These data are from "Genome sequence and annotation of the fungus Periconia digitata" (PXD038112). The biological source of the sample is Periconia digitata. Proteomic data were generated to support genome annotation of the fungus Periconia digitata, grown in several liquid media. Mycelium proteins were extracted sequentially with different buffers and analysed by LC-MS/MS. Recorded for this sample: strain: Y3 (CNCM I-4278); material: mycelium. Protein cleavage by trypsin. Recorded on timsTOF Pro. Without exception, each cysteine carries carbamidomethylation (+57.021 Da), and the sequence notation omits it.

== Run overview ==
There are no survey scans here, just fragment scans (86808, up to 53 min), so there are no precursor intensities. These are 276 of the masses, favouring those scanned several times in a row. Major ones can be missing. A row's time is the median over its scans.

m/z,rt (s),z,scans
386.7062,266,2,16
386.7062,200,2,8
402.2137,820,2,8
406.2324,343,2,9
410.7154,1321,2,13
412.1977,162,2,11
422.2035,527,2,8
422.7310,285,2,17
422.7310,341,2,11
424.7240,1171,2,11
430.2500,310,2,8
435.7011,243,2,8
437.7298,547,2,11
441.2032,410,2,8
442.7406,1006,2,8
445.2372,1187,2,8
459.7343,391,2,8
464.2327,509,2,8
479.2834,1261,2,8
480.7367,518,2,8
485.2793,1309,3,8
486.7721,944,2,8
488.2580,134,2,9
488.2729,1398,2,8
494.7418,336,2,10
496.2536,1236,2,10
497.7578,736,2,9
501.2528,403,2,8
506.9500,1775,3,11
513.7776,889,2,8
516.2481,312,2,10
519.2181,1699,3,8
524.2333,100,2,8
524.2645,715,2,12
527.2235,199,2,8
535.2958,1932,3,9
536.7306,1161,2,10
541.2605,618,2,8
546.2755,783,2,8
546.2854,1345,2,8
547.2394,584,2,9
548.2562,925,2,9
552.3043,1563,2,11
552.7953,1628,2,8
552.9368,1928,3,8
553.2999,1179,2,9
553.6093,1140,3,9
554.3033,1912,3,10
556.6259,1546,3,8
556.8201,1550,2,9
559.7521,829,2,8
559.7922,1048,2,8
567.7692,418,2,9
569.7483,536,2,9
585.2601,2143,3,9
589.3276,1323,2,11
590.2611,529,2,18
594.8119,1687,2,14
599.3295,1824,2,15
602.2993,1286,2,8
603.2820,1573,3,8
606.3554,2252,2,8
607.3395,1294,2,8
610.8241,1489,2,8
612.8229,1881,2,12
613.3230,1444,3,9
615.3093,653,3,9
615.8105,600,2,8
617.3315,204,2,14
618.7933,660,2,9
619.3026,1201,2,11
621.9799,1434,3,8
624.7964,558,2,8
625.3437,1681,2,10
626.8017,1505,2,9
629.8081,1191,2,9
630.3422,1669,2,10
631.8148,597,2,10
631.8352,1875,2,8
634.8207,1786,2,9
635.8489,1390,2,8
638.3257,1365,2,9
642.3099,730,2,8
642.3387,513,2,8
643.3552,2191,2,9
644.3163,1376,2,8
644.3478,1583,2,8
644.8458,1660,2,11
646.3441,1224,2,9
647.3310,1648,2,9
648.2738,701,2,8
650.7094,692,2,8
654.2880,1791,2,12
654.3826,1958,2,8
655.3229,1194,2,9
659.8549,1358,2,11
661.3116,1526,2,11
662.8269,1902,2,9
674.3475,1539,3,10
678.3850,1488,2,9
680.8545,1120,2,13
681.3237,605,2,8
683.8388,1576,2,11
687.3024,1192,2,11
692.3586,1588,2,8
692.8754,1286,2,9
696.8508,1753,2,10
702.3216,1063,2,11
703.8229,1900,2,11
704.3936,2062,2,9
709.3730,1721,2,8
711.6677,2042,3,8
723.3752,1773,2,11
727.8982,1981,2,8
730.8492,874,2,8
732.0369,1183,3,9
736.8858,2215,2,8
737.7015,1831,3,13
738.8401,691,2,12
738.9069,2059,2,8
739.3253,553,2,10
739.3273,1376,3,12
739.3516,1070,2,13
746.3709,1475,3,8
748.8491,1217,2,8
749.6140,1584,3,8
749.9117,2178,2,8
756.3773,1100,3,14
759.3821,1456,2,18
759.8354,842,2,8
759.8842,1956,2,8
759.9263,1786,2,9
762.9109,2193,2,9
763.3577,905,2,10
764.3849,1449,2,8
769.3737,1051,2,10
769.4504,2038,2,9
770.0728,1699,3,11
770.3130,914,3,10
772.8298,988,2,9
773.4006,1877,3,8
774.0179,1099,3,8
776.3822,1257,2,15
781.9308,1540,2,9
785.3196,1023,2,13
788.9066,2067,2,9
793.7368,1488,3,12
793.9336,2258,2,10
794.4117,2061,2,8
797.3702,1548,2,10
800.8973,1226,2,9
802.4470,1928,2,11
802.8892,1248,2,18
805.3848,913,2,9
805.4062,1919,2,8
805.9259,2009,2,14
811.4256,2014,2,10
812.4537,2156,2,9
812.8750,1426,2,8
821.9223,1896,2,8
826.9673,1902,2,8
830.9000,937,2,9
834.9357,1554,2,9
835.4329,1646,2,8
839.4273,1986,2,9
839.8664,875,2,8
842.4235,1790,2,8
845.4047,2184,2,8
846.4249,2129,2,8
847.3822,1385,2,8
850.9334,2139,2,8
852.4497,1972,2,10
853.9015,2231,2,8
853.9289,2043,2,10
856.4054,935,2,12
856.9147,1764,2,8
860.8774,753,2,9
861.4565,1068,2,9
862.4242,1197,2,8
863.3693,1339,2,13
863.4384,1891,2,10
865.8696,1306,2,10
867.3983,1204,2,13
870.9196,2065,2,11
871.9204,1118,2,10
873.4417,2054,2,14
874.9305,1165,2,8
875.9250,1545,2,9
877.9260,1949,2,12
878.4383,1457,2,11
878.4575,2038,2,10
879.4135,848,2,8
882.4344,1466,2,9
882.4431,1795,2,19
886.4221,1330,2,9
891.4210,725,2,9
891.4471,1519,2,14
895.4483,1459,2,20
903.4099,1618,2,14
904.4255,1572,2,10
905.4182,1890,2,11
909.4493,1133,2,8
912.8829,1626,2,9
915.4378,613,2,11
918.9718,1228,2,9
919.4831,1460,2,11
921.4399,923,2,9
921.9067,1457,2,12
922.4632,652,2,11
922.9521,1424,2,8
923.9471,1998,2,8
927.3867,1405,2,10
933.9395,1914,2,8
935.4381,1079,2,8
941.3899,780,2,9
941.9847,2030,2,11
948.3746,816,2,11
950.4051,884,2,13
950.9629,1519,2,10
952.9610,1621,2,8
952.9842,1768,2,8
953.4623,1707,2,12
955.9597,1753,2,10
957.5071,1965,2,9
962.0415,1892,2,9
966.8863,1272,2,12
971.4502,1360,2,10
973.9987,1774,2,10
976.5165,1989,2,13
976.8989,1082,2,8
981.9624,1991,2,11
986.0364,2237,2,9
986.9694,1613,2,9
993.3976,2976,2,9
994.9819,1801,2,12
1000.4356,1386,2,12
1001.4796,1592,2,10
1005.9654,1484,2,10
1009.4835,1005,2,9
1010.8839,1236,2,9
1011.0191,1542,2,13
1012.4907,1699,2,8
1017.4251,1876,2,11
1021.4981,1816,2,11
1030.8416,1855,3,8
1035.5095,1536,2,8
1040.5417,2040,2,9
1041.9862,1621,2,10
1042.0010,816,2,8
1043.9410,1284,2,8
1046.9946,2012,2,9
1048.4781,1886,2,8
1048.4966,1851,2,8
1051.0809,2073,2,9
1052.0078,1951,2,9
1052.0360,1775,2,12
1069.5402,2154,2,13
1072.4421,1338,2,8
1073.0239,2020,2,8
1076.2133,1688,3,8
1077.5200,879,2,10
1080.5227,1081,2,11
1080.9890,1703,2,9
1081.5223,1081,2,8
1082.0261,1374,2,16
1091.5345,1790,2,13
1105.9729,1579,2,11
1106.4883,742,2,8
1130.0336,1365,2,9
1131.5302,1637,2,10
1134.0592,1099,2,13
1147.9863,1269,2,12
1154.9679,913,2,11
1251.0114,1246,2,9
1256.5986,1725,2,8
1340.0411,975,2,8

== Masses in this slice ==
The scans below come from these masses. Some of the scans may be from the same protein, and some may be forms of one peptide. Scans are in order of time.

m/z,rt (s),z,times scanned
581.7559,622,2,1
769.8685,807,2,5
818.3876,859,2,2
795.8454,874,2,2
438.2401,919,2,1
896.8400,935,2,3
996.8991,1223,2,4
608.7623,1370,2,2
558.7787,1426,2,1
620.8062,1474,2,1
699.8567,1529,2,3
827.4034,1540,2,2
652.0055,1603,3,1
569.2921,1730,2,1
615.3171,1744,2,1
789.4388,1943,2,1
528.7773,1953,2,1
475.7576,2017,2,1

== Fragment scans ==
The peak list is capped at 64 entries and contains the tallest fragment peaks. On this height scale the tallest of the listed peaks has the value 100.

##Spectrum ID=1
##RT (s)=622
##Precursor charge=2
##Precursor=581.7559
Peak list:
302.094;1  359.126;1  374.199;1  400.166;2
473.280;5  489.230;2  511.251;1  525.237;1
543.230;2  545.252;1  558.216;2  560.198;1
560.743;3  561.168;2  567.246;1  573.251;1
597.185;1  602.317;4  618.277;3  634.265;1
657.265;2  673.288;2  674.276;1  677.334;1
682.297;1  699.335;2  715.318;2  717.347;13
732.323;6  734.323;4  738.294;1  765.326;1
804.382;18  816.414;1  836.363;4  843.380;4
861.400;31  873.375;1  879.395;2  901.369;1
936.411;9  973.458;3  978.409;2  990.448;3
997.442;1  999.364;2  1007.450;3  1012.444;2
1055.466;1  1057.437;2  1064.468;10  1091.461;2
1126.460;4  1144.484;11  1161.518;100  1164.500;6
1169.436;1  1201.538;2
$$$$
Matched peaks: 473.280 [y4+], 602.317 [y5+], 717.347 [y6+], 804.382 [y7+], 861.400 [y8+], 990.448 [y9+], 302.094 [b3+], 359.126 [b4+], 561.168 [b6+], 699.335 [y6-H2O+], 843.380 [y8-H2O+]
Match: DGEGSDENALR
Assignment confidence: strong
Other candidates: none close
Source protein: Kinase (PDIGIT_LOCUS1936, A0A9W4XHN9)

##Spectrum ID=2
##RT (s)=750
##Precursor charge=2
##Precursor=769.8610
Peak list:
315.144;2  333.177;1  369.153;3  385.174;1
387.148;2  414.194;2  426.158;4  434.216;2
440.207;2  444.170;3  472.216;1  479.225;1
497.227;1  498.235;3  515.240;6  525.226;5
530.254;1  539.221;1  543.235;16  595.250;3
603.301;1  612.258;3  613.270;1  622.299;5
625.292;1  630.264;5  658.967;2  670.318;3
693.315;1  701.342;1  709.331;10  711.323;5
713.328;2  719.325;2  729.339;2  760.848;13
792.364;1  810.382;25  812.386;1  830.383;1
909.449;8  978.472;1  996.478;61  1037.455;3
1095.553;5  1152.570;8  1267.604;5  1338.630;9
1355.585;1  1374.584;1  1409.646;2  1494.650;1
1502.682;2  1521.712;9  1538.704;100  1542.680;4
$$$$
Matched peaks: 333.177 [y3+], 434.216 [y4+], 622.299 [y6+], 709.331 [y7+], 810.382 [y8+], 909.449 [y9+], 996.478 [y10+], 1095.553 [y11+], 1152.570 [y12+], 1267.604 [y13+], 1338.630 [y14+], 1409.646 [y15+], 387.148 [b4+], 444.170 [b5+], 543.235 [b6+], 630.264 [b7+], 729.339 [b8+], 830.383 [b9+], 792.364 [y8-H2O+], 978.472 [y10-H2O+], 625.292 [y13-H2O++], 426.158 [b5-H2O+], 525.226 [b6-H2O+], 612.258 [b7-H2O+], 711.323 [b8-H2O+], 812.386 [b9-H2O+], 1374.584 [b15-H2O+], 515.240 [a6+], 701.342 [a8+], 760.848 [parent-H2O++], 1538.704 [parent+]
Match: EAADGVSVTSSTTGEK
Assignment confidence: very strong
Other candidates: none close
Source protein: Metallo-beta-lactamase domain-containing protein (PDIGIT_LOCUS13647, A0A9W4UQI5)

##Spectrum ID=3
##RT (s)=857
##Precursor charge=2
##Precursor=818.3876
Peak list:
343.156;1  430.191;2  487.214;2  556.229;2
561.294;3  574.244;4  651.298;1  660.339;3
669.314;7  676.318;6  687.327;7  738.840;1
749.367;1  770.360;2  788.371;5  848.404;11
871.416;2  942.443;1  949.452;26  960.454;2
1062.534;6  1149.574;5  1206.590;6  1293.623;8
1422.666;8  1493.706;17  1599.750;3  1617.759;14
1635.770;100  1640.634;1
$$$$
Matched peaks: 561.294 [y5+], 676.318 [y6+], 848.404 [y8+], 949.452 [y9+], 1062.534 [y10+], 1149.574 [y11+], 1206.590 [y12+], 1293.623 [y13+], 1422.666 [y14+], 1493.706 [y15+], 343.156 [b4+], 430.191 [b5+], 487.214 [b6+], 574.244 [b7+], 687.327 [b8+], 788.371 [b9+], 960.454 [b11+], 738.840 [y15-NH3++], 556.229 [b7-H2O+], 669.314 [b8-H2O+], 770.360 [b9-H2O+], 871.416 [b10-H2O+], 942.443 [b11-H2O+], 1635.770 [parent+]
Match: AAAESGSITTADGTVER
Assignment confidence: very strong
Other candidates: none close
Source protein: Kinase (PDIGIT_LOCUS1936, A0A9W4XHN9)

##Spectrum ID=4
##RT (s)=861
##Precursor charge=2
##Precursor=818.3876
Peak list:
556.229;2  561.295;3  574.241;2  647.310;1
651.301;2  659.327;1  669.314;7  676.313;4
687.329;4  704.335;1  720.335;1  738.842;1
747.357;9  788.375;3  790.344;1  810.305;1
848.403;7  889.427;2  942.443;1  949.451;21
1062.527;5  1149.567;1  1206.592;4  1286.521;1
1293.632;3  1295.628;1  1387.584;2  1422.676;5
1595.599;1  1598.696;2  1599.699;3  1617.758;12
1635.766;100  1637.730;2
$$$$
The same precursor as scan 3 and at about the same time. Recurring here: that scan's y6+, y8+, y9+, y10+, y11+, y12+, y13+ and y14+.
Matched peaks: 561.295 [y5+], 676.313 [y6+], 747.357 [y7+], 848.403 [y8+], 949.451 [y9+], 1062.527 [y10+], 1149.567 [y11+], 1206.592 [y12+], 1293.632 [y13+], 647.310 [y13++], 1422.676 [y14+], 574.241 [b7+], 687.329 [b8+], 788.375 [b9+], 889.427 [b10+], 738.842 [y15-NH3++], 556.229 [b7-H2O+], 669.314 [b8-H2O+], 942.443 [b11-H2O+], 659.327 [a8+], 1635.766 [parent+]
Match: AAAESGSITTADGTVER
Assignment confidence: very strong
Other candidates: none close
Source protein: Kinase (PDIGIT_LOCUS1936, A0A9W4XHN9)

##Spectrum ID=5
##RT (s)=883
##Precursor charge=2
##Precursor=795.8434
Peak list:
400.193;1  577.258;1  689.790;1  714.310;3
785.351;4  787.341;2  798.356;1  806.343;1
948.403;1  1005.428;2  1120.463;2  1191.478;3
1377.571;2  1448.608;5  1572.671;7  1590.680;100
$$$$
Matched peaks: 577.258 [y5+], 714.310 [y6+], 785.351 [y7+], 948.403 [y8+], 1005.428 [y9+], 1120.463 [y10+], 1191.478 [y11+], 1377.571 [y12+], 1448.608 [y13+], 400.193 [b4+], 806.343 [b8+], 787.341 [parent-NH3++], 1590.680 [parent+]
Match: AAAWADGYAHTDEGR
Assignment confidence: very strong
Other candidates: none close
Source protein: Nuclease PA3 (PDIGIT_LOCUS12943, A0A9W4UQV1)

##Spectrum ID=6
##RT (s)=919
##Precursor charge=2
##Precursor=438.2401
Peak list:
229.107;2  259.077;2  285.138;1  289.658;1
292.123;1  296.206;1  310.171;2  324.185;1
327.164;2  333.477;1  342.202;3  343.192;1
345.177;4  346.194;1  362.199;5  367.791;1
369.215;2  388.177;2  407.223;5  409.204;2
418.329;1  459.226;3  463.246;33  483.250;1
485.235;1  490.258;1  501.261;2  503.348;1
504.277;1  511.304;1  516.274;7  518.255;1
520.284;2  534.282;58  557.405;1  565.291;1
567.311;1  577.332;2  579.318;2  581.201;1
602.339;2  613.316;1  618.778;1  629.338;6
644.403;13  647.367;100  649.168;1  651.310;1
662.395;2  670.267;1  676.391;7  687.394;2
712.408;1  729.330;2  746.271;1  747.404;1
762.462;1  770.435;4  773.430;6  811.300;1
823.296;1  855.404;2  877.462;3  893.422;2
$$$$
Matched peaks: 362.199 [y3+], 463.246 [y4+], 534.282 [y5+], 647.367 [y6+], 324.185 [y6++], 342.202 [b3+], 345.177 [y3-NH3+], 516.274 [y5-H2O+], 388.177 [internal ATTN]
Match: DLLATTNK
Assignment confidence: strong
Other candidates: none close
Source protein: Kinase (PDIGIT_LOCUS1936, A0A9W4XHN9)

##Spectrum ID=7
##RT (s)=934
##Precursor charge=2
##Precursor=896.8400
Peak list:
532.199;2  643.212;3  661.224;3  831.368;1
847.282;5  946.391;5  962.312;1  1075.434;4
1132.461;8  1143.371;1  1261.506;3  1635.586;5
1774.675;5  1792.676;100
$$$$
Matched peaks: 831.368 [y7+], 946.391 [y8+], 1075.434 [y9+], 1132.461 [y10+], 1261.506 [y11+], 661.224 [b6+], 847.282 [b8+], 962.312 [b9+], 643.212 [b6-H2O+], 1792.676 [parent+]
Match: SAEDEEGEDDDEDLPK
Assignment confidence: strong
Other candidates: none close
Source protein: Kinase (PDIGIT_LOCUS1936, A0A9W4XHN9)

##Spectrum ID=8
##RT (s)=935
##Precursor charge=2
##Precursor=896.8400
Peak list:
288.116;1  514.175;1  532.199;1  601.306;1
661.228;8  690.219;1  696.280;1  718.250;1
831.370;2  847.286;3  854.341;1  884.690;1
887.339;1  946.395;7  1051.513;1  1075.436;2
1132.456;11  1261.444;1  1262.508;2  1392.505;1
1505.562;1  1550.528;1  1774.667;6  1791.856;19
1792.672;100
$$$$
Same precursor as scan 7 and at about the same time. Recurring here: that scan's b6+, b8+, y7+, y8+, y9+ and y10+.
Matched peaks: 831.370 [y7+], 946.395 [y8+], 1075.436 [y9+], 1132.456 [y10+], 1505.562 [y13+], 288.116 [b3+], 661.228 [b6+], 718.250 [b7+], 847.286 [b8+], 514.175 [b5-H2O+], 1792.672 [parent+]
Match: SAEDEEGEDDDEDLPK
Assignment confidence: strong
Other candidates: none close
Source protein: Kinase (PDIGIT_LOCUS1936, A0A9W4XHN9)

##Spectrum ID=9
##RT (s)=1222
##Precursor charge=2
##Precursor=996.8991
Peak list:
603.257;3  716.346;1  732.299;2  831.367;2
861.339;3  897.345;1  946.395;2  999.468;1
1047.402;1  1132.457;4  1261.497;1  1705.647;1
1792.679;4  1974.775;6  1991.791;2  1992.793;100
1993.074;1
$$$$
Compared with scan 7, the neutral mass is about 200.12 Da heavier. The peaks in common include scan 7's y7+, y8+, y10+ and y11+. Shifted by that mass: scan 7's b6+ to 861.339 (b8+ here), b8+ to 1047.402 (b10+ here).
Matched peaks: 716.346 [y6+], 831.367 [y7+], 946.395 [y8+], 1132.457 [y10+], 1261.497 [y11+], 1705.647 [y15+], 1792.679 [y16+], 603.257 [b6+], 732.299 [b7+], 861.339 [b8+], 1047.402 [b10+], 1992.793 [parent+]
Match: SLSAEDEEGEDDDEDLPK
Assignment confidence: strong
Other candidates: none close
Source protein: Kinase (PDIGIT_LOCUS1936, A0A9W4XHN9)

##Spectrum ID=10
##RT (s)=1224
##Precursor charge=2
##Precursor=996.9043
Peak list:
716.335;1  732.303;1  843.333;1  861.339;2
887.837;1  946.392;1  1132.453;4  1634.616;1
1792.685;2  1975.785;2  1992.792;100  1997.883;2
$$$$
The same precursor as scan 9 and at about the same time. The peaks in common include scan 9's b7+, b8+, y6+, y8+, y10+ and y16+.
Matched peaks: 716.335 [y6+], 946.392 [y8+], 1132.453 [y10+], 1634.616 [y14+], 1792.685 [y16+], 732.303 [b7+], 861.339 [b8+], 887.837 [y16-H2O++], 843.333 [b8-H2O+], 1992.792 [parent+]
Match: SLSAEDEEGEDDDEDLPK
Assignment confidence: strong
Other candidates: none close
Source protein: Kinase (PDIGIT_LOCUS1936, A0A9W4XHN9)

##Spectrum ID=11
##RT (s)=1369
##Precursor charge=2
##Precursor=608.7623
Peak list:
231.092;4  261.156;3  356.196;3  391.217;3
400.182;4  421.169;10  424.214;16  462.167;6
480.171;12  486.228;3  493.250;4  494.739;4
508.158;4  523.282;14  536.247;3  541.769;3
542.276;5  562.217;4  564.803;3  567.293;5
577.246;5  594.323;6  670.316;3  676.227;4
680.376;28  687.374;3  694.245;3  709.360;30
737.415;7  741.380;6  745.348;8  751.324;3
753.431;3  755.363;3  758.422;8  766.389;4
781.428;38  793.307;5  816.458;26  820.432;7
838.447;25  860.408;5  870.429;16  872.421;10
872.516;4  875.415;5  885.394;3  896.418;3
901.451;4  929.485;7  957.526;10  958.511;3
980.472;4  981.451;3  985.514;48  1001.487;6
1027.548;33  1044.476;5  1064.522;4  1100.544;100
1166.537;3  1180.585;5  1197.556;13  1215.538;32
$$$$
Matched peaks: 261.156 [y2+], 424.214 [y3+], 523.282 [y4+], 709.360 [y5+], 872.421 [y6+], 1044.476 [y8+], 508.158 [b5+], 694.245 [b6+], 793.307 [b7+], 676.227 [b6-H2O+], 480.171 [a5+]
Match: GDDGYWVYNK
Assignment confidence: strong
Other candidates: none close
Source protein: Kinase (PDIGIT_LOCUS1936, A0A9W4XHN9)

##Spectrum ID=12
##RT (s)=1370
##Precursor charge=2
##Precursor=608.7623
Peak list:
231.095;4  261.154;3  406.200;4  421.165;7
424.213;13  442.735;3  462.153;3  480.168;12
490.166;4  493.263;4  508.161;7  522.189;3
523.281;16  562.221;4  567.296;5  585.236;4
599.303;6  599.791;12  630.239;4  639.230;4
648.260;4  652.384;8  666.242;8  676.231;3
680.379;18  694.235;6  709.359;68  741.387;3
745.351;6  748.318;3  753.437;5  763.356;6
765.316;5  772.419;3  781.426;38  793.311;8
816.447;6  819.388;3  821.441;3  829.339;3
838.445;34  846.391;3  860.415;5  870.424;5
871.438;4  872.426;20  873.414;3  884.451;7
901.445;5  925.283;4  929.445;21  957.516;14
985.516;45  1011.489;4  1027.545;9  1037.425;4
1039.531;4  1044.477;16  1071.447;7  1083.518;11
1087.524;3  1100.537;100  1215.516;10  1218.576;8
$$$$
Same precursor as scan 11 and at about the same time. Recurring here: scan 11's b6+, b7+, y2+, y3+, y4+, y5+, y6+ and y8+.
Matched peaks: 261.154 [y2+], 424.213 [y3+], 523.281 [y4+], 709.359 [y5+], 872.426 [y6+], 929.445 [y7+], 1044.477 [y8+], 508.161 [b5+], 694.235 [b6+], 793.311 [b7+], 676.231 [b6-H2O+], 480.168 [a5+], 666.242 [a6+], 765.316 [a7+]
Match: GDDGYWVYNK
Assignment confidence: very strong
Other candidates: none close
Source protein: Kinase (PDIGIT_LOCUS1936, A0A9W4XHN9)

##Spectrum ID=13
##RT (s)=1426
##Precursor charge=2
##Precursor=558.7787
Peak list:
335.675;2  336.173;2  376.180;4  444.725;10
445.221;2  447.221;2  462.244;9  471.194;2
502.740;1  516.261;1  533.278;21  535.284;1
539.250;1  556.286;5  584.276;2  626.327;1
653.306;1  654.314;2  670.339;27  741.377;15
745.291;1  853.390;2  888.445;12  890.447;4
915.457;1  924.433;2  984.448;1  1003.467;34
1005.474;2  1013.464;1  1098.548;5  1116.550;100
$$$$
Matched peaks: 462.244 [y3+], 533.278 [y4+], 670.339 [y5+], 335.675 [y5++], 741.377 [y6+], 888.445 [y7+], 444.725 [y7++], 1003.467 [y8+], 376.180 [b3+], 447.221 [b4+], 584.276 [b5+], 445.221 [y3-NH3+], 516.261 [y4-NH3+], 653.306 [y5-NH3+], 924.433 [b8-H2O+], 556.286 [a5+], 1116.550 [parent+], 471.194 [internal DFAH]
Match: IDFAHATWR
Assignment confidence: very strong
Other candidates: none close
Source protein: Kinase (PDIGIT_LOCUS1936, A0A9W4XHN9)

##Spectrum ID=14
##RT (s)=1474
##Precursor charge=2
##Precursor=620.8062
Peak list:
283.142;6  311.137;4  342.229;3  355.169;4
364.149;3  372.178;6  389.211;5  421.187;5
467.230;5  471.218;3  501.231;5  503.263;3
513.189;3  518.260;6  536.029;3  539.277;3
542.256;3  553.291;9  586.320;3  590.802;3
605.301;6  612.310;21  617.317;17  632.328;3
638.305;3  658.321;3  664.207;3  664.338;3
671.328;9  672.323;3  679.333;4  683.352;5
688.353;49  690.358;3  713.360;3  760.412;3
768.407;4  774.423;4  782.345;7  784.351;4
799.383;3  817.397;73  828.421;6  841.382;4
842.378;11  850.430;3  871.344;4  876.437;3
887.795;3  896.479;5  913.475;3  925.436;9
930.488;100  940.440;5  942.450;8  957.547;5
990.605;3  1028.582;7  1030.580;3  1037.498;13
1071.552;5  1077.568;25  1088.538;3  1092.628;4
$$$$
Matched peaks: 389.211 [y3+], 518.260 [y4+], 617.317 [y5+], 688.353 [y6+], 817.397 [y7+], 930.488 [y8+], 1077.568 [y9+], 539.277 [y9++], 311.137 [b2+], 372.178 [y3-NH3+], 501.231 [y4-NH3+], 671.328 [y6-NH3+], 799.383 [y7-H2O+], 913.475 [y8-NH3+], 283.142 [a2+], 612.310 [parent-NH3++], 471.218 [internal VENQ]
Match: YFIEAVENQK
Assignment confidence: very strong
Other candidates: none close
Source protein: C3H1-type domain-containing protein (PDIGIT_LOCUS846, A0A9W4U0J9)

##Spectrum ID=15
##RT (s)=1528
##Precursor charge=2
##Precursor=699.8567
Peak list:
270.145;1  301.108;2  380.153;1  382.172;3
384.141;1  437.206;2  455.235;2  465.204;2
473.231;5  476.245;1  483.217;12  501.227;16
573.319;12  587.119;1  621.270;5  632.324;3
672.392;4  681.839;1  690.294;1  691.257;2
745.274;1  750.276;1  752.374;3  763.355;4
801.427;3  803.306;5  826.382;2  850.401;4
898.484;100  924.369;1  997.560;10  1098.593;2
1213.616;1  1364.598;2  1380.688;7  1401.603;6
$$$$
Matched peaks: 573.319 [y5+], 672.392 [y6+], 801.427 [y7+], 898.484 [y8+], 997.560 [y9+], 1098.593 [y10+], 1213.616 [y11+], 301.108 [b4+], 501.227 [b6+], 826.382 [b9+], 384.141 [b5-H2O+], 483.217 [b6-H2O+], 473.231 [a6+]
Match: GGADTVPEVPSELK
Assignment confidence: very strong
Other candidates: none close
Source protein: Kinase (PDIGIT_LOCUS1936, A0A9W4XHN9)

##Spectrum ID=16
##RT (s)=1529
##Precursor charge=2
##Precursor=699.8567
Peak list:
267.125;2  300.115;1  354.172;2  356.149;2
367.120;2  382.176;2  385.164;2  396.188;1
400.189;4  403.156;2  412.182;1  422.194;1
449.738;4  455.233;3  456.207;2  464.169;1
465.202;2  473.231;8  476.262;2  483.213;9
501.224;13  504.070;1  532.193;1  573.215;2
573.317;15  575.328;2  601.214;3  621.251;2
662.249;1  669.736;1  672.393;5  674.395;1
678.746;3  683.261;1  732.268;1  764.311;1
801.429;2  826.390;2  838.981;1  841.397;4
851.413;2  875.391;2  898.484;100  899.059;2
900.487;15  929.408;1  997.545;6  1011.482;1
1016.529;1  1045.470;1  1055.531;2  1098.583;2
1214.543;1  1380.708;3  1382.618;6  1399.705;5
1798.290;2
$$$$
Same precursor as scan 15 and at about the same time. Shared peaks include scan 15's b6+, b9+, y5+, y6+, y7+, y8+, y9+ and y10+.
Matched peaks: 476.262 [y4+], 573.317 [y5+], 672.393 [y6+], 801.429 [y7+], 898.484 [y8+], 449.738 [y8++], 997.545 [y9+], 1098.583 [y10+], 501.224 [b6+], 826.390 [b9+], 483.213 [b6-H2O+], 473.231 [a6+]
Match: GGADTVPEVPSELK
Assignment confidence: very strong
Other candidates: none close
Source protein: Kinase (PDIGIT_LOCUS1936, A0A9W4XHN9)

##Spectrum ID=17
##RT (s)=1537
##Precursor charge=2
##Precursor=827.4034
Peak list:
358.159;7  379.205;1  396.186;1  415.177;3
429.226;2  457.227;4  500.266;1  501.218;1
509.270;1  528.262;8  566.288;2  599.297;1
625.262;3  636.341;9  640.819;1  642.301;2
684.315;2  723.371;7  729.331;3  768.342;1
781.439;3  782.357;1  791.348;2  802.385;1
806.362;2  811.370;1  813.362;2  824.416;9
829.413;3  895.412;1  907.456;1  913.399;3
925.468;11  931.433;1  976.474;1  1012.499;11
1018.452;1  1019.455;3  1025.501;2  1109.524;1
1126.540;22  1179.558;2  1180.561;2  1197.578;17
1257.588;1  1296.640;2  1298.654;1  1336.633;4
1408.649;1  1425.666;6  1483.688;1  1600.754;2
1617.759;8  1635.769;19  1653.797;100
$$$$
Matched peaks: 379.205 [y3+], 636.341 [y6+], 723.371 [y7+], 824.416 [y8+], 925.468 [y9+], 1012.499 [y10+], 1126.540 [y11+], 1197.578 [y12+], 599.297 [y12++], 1296.640 [y13+], 1425.666 [y14+], 358.159 [b3+], 457.227 [b4+], 528.262 [b5+], 642.301 [b6+], 729.331 [b7+], 931.433 [b9+], 1018.452 [b10+], 907.456 [y9-H2O+], 1109.524 [y11-NH3+], 1179.558 [y12-H2O+], 1180.561 [y12-NH3+], 1408.649 [y14-NH3+], 813.362 [b8-NH3+], 1257.588 [b13-H2O+], 500.266 [a5+], 1653.797 [parent+], 415.177 [internal DEVA]
Match: LDEVANSTTSGSLGFR
Assignment confidence: very strong
Other candidates: none close
Source protein: Kinase (PDIGIT_LOCUS1936, A0A9W4XHN9)

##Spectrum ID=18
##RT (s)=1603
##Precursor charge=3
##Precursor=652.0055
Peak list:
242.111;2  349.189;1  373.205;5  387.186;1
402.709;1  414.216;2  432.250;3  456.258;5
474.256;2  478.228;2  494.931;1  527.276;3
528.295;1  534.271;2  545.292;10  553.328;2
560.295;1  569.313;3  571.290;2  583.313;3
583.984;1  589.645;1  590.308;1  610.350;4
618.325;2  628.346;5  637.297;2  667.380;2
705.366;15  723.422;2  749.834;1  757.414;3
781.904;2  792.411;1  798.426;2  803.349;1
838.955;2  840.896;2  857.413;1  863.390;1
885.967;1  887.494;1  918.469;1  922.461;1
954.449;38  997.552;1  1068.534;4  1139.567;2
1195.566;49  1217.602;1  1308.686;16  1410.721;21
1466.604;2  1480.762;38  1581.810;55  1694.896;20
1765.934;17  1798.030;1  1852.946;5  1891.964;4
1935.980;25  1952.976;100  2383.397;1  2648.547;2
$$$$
Matched peaks: 432.250 [y4+], 569.313 [y5+], 349.189 [y6++], 857.413 [y7+], 954.449 [y8+], 534.271 [y9++], 1308.686 [y12+], 705.366 [y13++], 1480.762 [y14+], 1581.810 [y15+], 1694.896 [y16+], 1765.934 [y17+], 1852.946 [y18+], 618.325 [y18+++], 373.205 [b4+], 474.256 [b5+], 545.292 [b6+], 887.494 [b10+], 838.955 [y16-H2O++], 918.469 [y18-NH3++], 242.111 [b3-H2O+], 527.276 [b6-H2O+], 798.426 [b9-H2O+]
Match: TSAITATIGALPCQHVSAR
Assignment confidence: very strong
Other candidates: none close
Source protein: Metallo-beta-lactamase domain-containing protein (PDIGIT_LOCUS13647, A0A9W4UQI5)

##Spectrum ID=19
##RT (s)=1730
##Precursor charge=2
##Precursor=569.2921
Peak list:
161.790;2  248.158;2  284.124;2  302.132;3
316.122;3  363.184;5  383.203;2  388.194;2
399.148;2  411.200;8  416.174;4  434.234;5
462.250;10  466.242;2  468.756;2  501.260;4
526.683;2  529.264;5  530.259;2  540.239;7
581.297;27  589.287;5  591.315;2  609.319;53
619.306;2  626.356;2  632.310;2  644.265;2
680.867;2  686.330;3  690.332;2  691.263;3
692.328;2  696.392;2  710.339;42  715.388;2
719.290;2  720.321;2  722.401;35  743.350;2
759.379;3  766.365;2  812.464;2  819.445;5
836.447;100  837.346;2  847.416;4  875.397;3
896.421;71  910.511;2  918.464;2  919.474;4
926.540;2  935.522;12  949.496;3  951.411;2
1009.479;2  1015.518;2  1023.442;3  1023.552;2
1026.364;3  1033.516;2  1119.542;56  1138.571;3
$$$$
Matched peaks: 248.158 [y2+], 363.184 [y3+], 462.250 [y4+], 609.319 [y5+], 722.401 [y6+], 836.447 [y7+], 302.132 [b3+], 416.174 [b4+], 284.124 [b3-H2O+], 399.148 [b4-NH3+]
Match: DSVNIFVDTK
Assignment confidence: very strong
Other candidates: none close
Source protein: Metallo-beta-lactamase domain-containing protein (PDIGIT_LOCUS13647, A0A9W4UQI5)

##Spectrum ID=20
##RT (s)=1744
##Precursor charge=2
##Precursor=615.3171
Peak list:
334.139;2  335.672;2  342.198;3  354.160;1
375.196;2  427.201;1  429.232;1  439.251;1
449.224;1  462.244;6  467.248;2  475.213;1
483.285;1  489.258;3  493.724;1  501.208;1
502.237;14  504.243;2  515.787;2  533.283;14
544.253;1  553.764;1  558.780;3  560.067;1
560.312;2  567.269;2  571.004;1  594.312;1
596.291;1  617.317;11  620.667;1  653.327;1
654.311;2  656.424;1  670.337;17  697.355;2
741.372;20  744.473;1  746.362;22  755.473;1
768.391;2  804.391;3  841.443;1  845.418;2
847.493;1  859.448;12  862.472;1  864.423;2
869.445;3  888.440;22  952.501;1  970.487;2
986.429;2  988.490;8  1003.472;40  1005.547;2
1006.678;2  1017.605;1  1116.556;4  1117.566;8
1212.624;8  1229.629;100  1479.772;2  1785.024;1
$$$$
Relative to scan 13, this peptide measures about 113.08 Da heavier. Recurring here: that scan's y3+, y4+, y5+, y5++, y6+, y7+ and y8+. Moved by the same mass: that scan's b3+ to 489.258 (b4+ here), b4+ to 560.312 (b5+ here), b5+ to 697.355 (b6+ here).
Matched peaks: 462.244 [y3+], 533.283 [y4+], 670.337 [y5+], 335.672 [y5++], 741.372 [y6+], 888.440 [y7+], 1003.472 [y8+], 502.237 [y8++], 1116.556 [y9+], 558.780 [y9++], 342.198 [b3+], 489.258 [b4+], 560.312 [b5+], 697.355 [b6+], 768.391 [b7+], 869.445 [b8+], 986.429 [y8-NH3+], 493.724 [y8-NH3++], 1229.629 [parent+], 334.139 [internal DFA]
Match: LIDFAHATWR
Assignment confidence: very strong
Other candidates: none close
Source protein: Kinase (PDIGIT_LOCUS1936, A0A9W4XHN9)
Probably co-isolated: ELELELEEAR/2 at m/z 615.81, with 375.196 [y3+], 617.317 [y5+], 746.362 [y6+], 859.448 [y7+], 988.490 [y8+]

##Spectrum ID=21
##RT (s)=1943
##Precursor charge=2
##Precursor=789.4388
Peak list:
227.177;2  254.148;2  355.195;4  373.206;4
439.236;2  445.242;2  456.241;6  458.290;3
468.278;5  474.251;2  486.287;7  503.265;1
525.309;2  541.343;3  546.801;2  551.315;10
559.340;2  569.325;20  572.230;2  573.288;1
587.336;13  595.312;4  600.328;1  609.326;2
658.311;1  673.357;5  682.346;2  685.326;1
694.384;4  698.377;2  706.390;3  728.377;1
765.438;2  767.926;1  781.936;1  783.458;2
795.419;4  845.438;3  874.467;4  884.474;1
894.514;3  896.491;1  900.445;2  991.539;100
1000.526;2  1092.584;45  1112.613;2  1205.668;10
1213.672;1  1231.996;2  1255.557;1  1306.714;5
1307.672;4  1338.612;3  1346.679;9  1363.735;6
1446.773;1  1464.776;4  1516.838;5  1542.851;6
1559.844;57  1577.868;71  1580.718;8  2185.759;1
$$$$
Matched peaks: 595.312 [y5+], 795.419 [y7+], 991.539 [y9+], 1092.584 [y10+], 546.801 [y10++], 1205.668 [y11+], 1306.714 [y12+], 1363.735 [y13+], 1464.776 [y14+], 373.206 [b4+], 486.287 [b5+], 587.336 [b6+], 783.458 [b8+], 1112.613 [b11+], 1213.672 [b12+], 439.236 [y8-NH3++], 1446.773 [y14-H2O+], 254.148 [b3-H2O+], 355.195 [b4-H2O+], 468.278 [b5-H2O+], 569.325 [b6-H2O+], 765.438 [b8-H2O+], 559.340 [a6+], 1577.868 [parent+]
Match: LTGTLTPVTVETFAK
Assignment confidence: very strong
Other candidates: none close
Source protein: C3H1-type domain-containing protein (PDIGIT_LOCUS846, A0A9W4U0J9)

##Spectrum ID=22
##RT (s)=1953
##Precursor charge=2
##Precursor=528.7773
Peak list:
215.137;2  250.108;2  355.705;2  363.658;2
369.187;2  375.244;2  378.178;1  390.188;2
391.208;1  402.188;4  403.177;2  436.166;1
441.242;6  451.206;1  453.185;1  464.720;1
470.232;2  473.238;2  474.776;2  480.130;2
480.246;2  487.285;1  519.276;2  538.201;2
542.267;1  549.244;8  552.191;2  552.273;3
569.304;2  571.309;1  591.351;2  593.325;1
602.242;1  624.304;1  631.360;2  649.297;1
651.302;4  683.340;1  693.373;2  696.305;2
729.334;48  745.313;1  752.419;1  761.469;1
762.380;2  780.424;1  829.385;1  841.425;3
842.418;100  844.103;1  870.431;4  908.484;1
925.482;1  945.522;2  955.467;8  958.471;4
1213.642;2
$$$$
Matched peaks: 441.242 [y3+], 569.304 [y4+], 729.334 [y5+], 842.418 [y6+], 215.137 [b2+], 552.273 [y4-NH3+], 549.244 [internal LCQF]
Match: TILCQFFK
Assignment confidence: very strong
Other candidates: none close
Source protein: C3H1-type domain-containing protein (PDIGIT_LOCUS846, A0A9W4U0J9)

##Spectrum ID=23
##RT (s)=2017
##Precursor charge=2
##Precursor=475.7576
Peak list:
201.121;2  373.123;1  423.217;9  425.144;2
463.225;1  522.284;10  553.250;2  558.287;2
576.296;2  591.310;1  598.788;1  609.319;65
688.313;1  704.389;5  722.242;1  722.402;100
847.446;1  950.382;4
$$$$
Matched peaks: 423.217 [y3+], 522.284 [y4+], 609.319 [y5+], 722.402 [y6+], 591.310 [y5-H2O+], 704.389 [y6-H2O+], 201.121 [a2+]
Match: DIISVFEK
Assignment confidence: strong
Other candidates: none close
Source protein: Kinase (PDIGIT_LOCUS1936, A0A9W4XHN9)

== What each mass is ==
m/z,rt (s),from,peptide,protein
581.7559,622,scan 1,DGEGSDENALR,Kinase (A0A9W4XHN9)
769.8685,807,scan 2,EAADGVSVTSSTTGEK,Metallo-beta-lactamase domain-containing protein (A0A9W4UQI5)
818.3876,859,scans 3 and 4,AAAESGSITTADGTVER,Kinase (A0A9W4XHN9)
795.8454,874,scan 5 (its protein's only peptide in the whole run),AAAWADGYAHTDEGR,Nuclease PA3 (A0A9W4UQV1) (rests on one peptide)
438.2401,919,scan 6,DLLATTNK,Kinase (A0A9W4XHN9)
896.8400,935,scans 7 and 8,SAEDEEGEDDDEDLPK,Kinase (A0A9W4XHN9)
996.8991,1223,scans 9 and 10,SLSAEDEEGEDDDEDLPK,Kinase (A0A9W4XHN9)
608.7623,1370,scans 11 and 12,GDDGYWVYNK,Kinase (A0A9W4XHN9)
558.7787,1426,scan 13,IDFAHATWR,Kinase (A0A9W4XHN9)
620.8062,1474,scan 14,YFIEAVENQK,C3H1-type domain-containing protein (A0A9W4U0J9)
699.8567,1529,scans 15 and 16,GGADTVPEVPSELK,Kinase (A0A9W4XHN9)
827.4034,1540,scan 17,LDEVANSTTSGSLGFR,Kinase (A0A9W4XHN9)
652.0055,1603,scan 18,TSAITATIGALPCQHVSAR,Metallo-beta-lactamase domain-containing protein (A0A9W4UQI5)
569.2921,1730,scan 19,DSVNIFVDTK,Metallo-beta-lactamase domain-containing protein (A0A9W4UQI5)
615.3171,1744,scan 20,LIDFAHATWR,Kinase (A0A9W4XHN9)
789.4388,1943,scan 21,LTGTLTPVTVETFAK,C3H1-type domain-containing protein (A0A9W4U0J9)
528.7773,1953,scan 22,TILCQFFK,C3H1-type domain-containing protein (A0A9W4U0J9)
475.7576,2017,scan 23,DIISVFEK,Kinase (A0A9W4XHN9)

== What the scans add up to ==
- Scans 1, 3, 4, 6, 7, 8, 9, 10, 11, 12, 13, 15, 16, 17, 20 and 23: 11 peptides of Kinase (PDIGIT_LOCUS1936, A0A9W4XHN9). These scans cover residues 77-93, 141-156, 165-178, 185-194, 239-246, 276-293, 299-319 and 330-337 of its 346 residues.
- Scans 2, 18 and 19: 3 peptides of Metallo-beta-lactamase domain-containing protein (PDIGIT_LOCUS13647, A0A9W4UQI5). These scans cover residues 306-321, 325-343 and 434-443 of its 507 residues.
- Scans 14, 21 and 22: 3 peptides of C3H1-type domain-containing protein (PDIGIT_LOCUS846, A0A9W4U0J9). These scans cover residues 94-101, 176-185 and 245-259 of its 336 residues.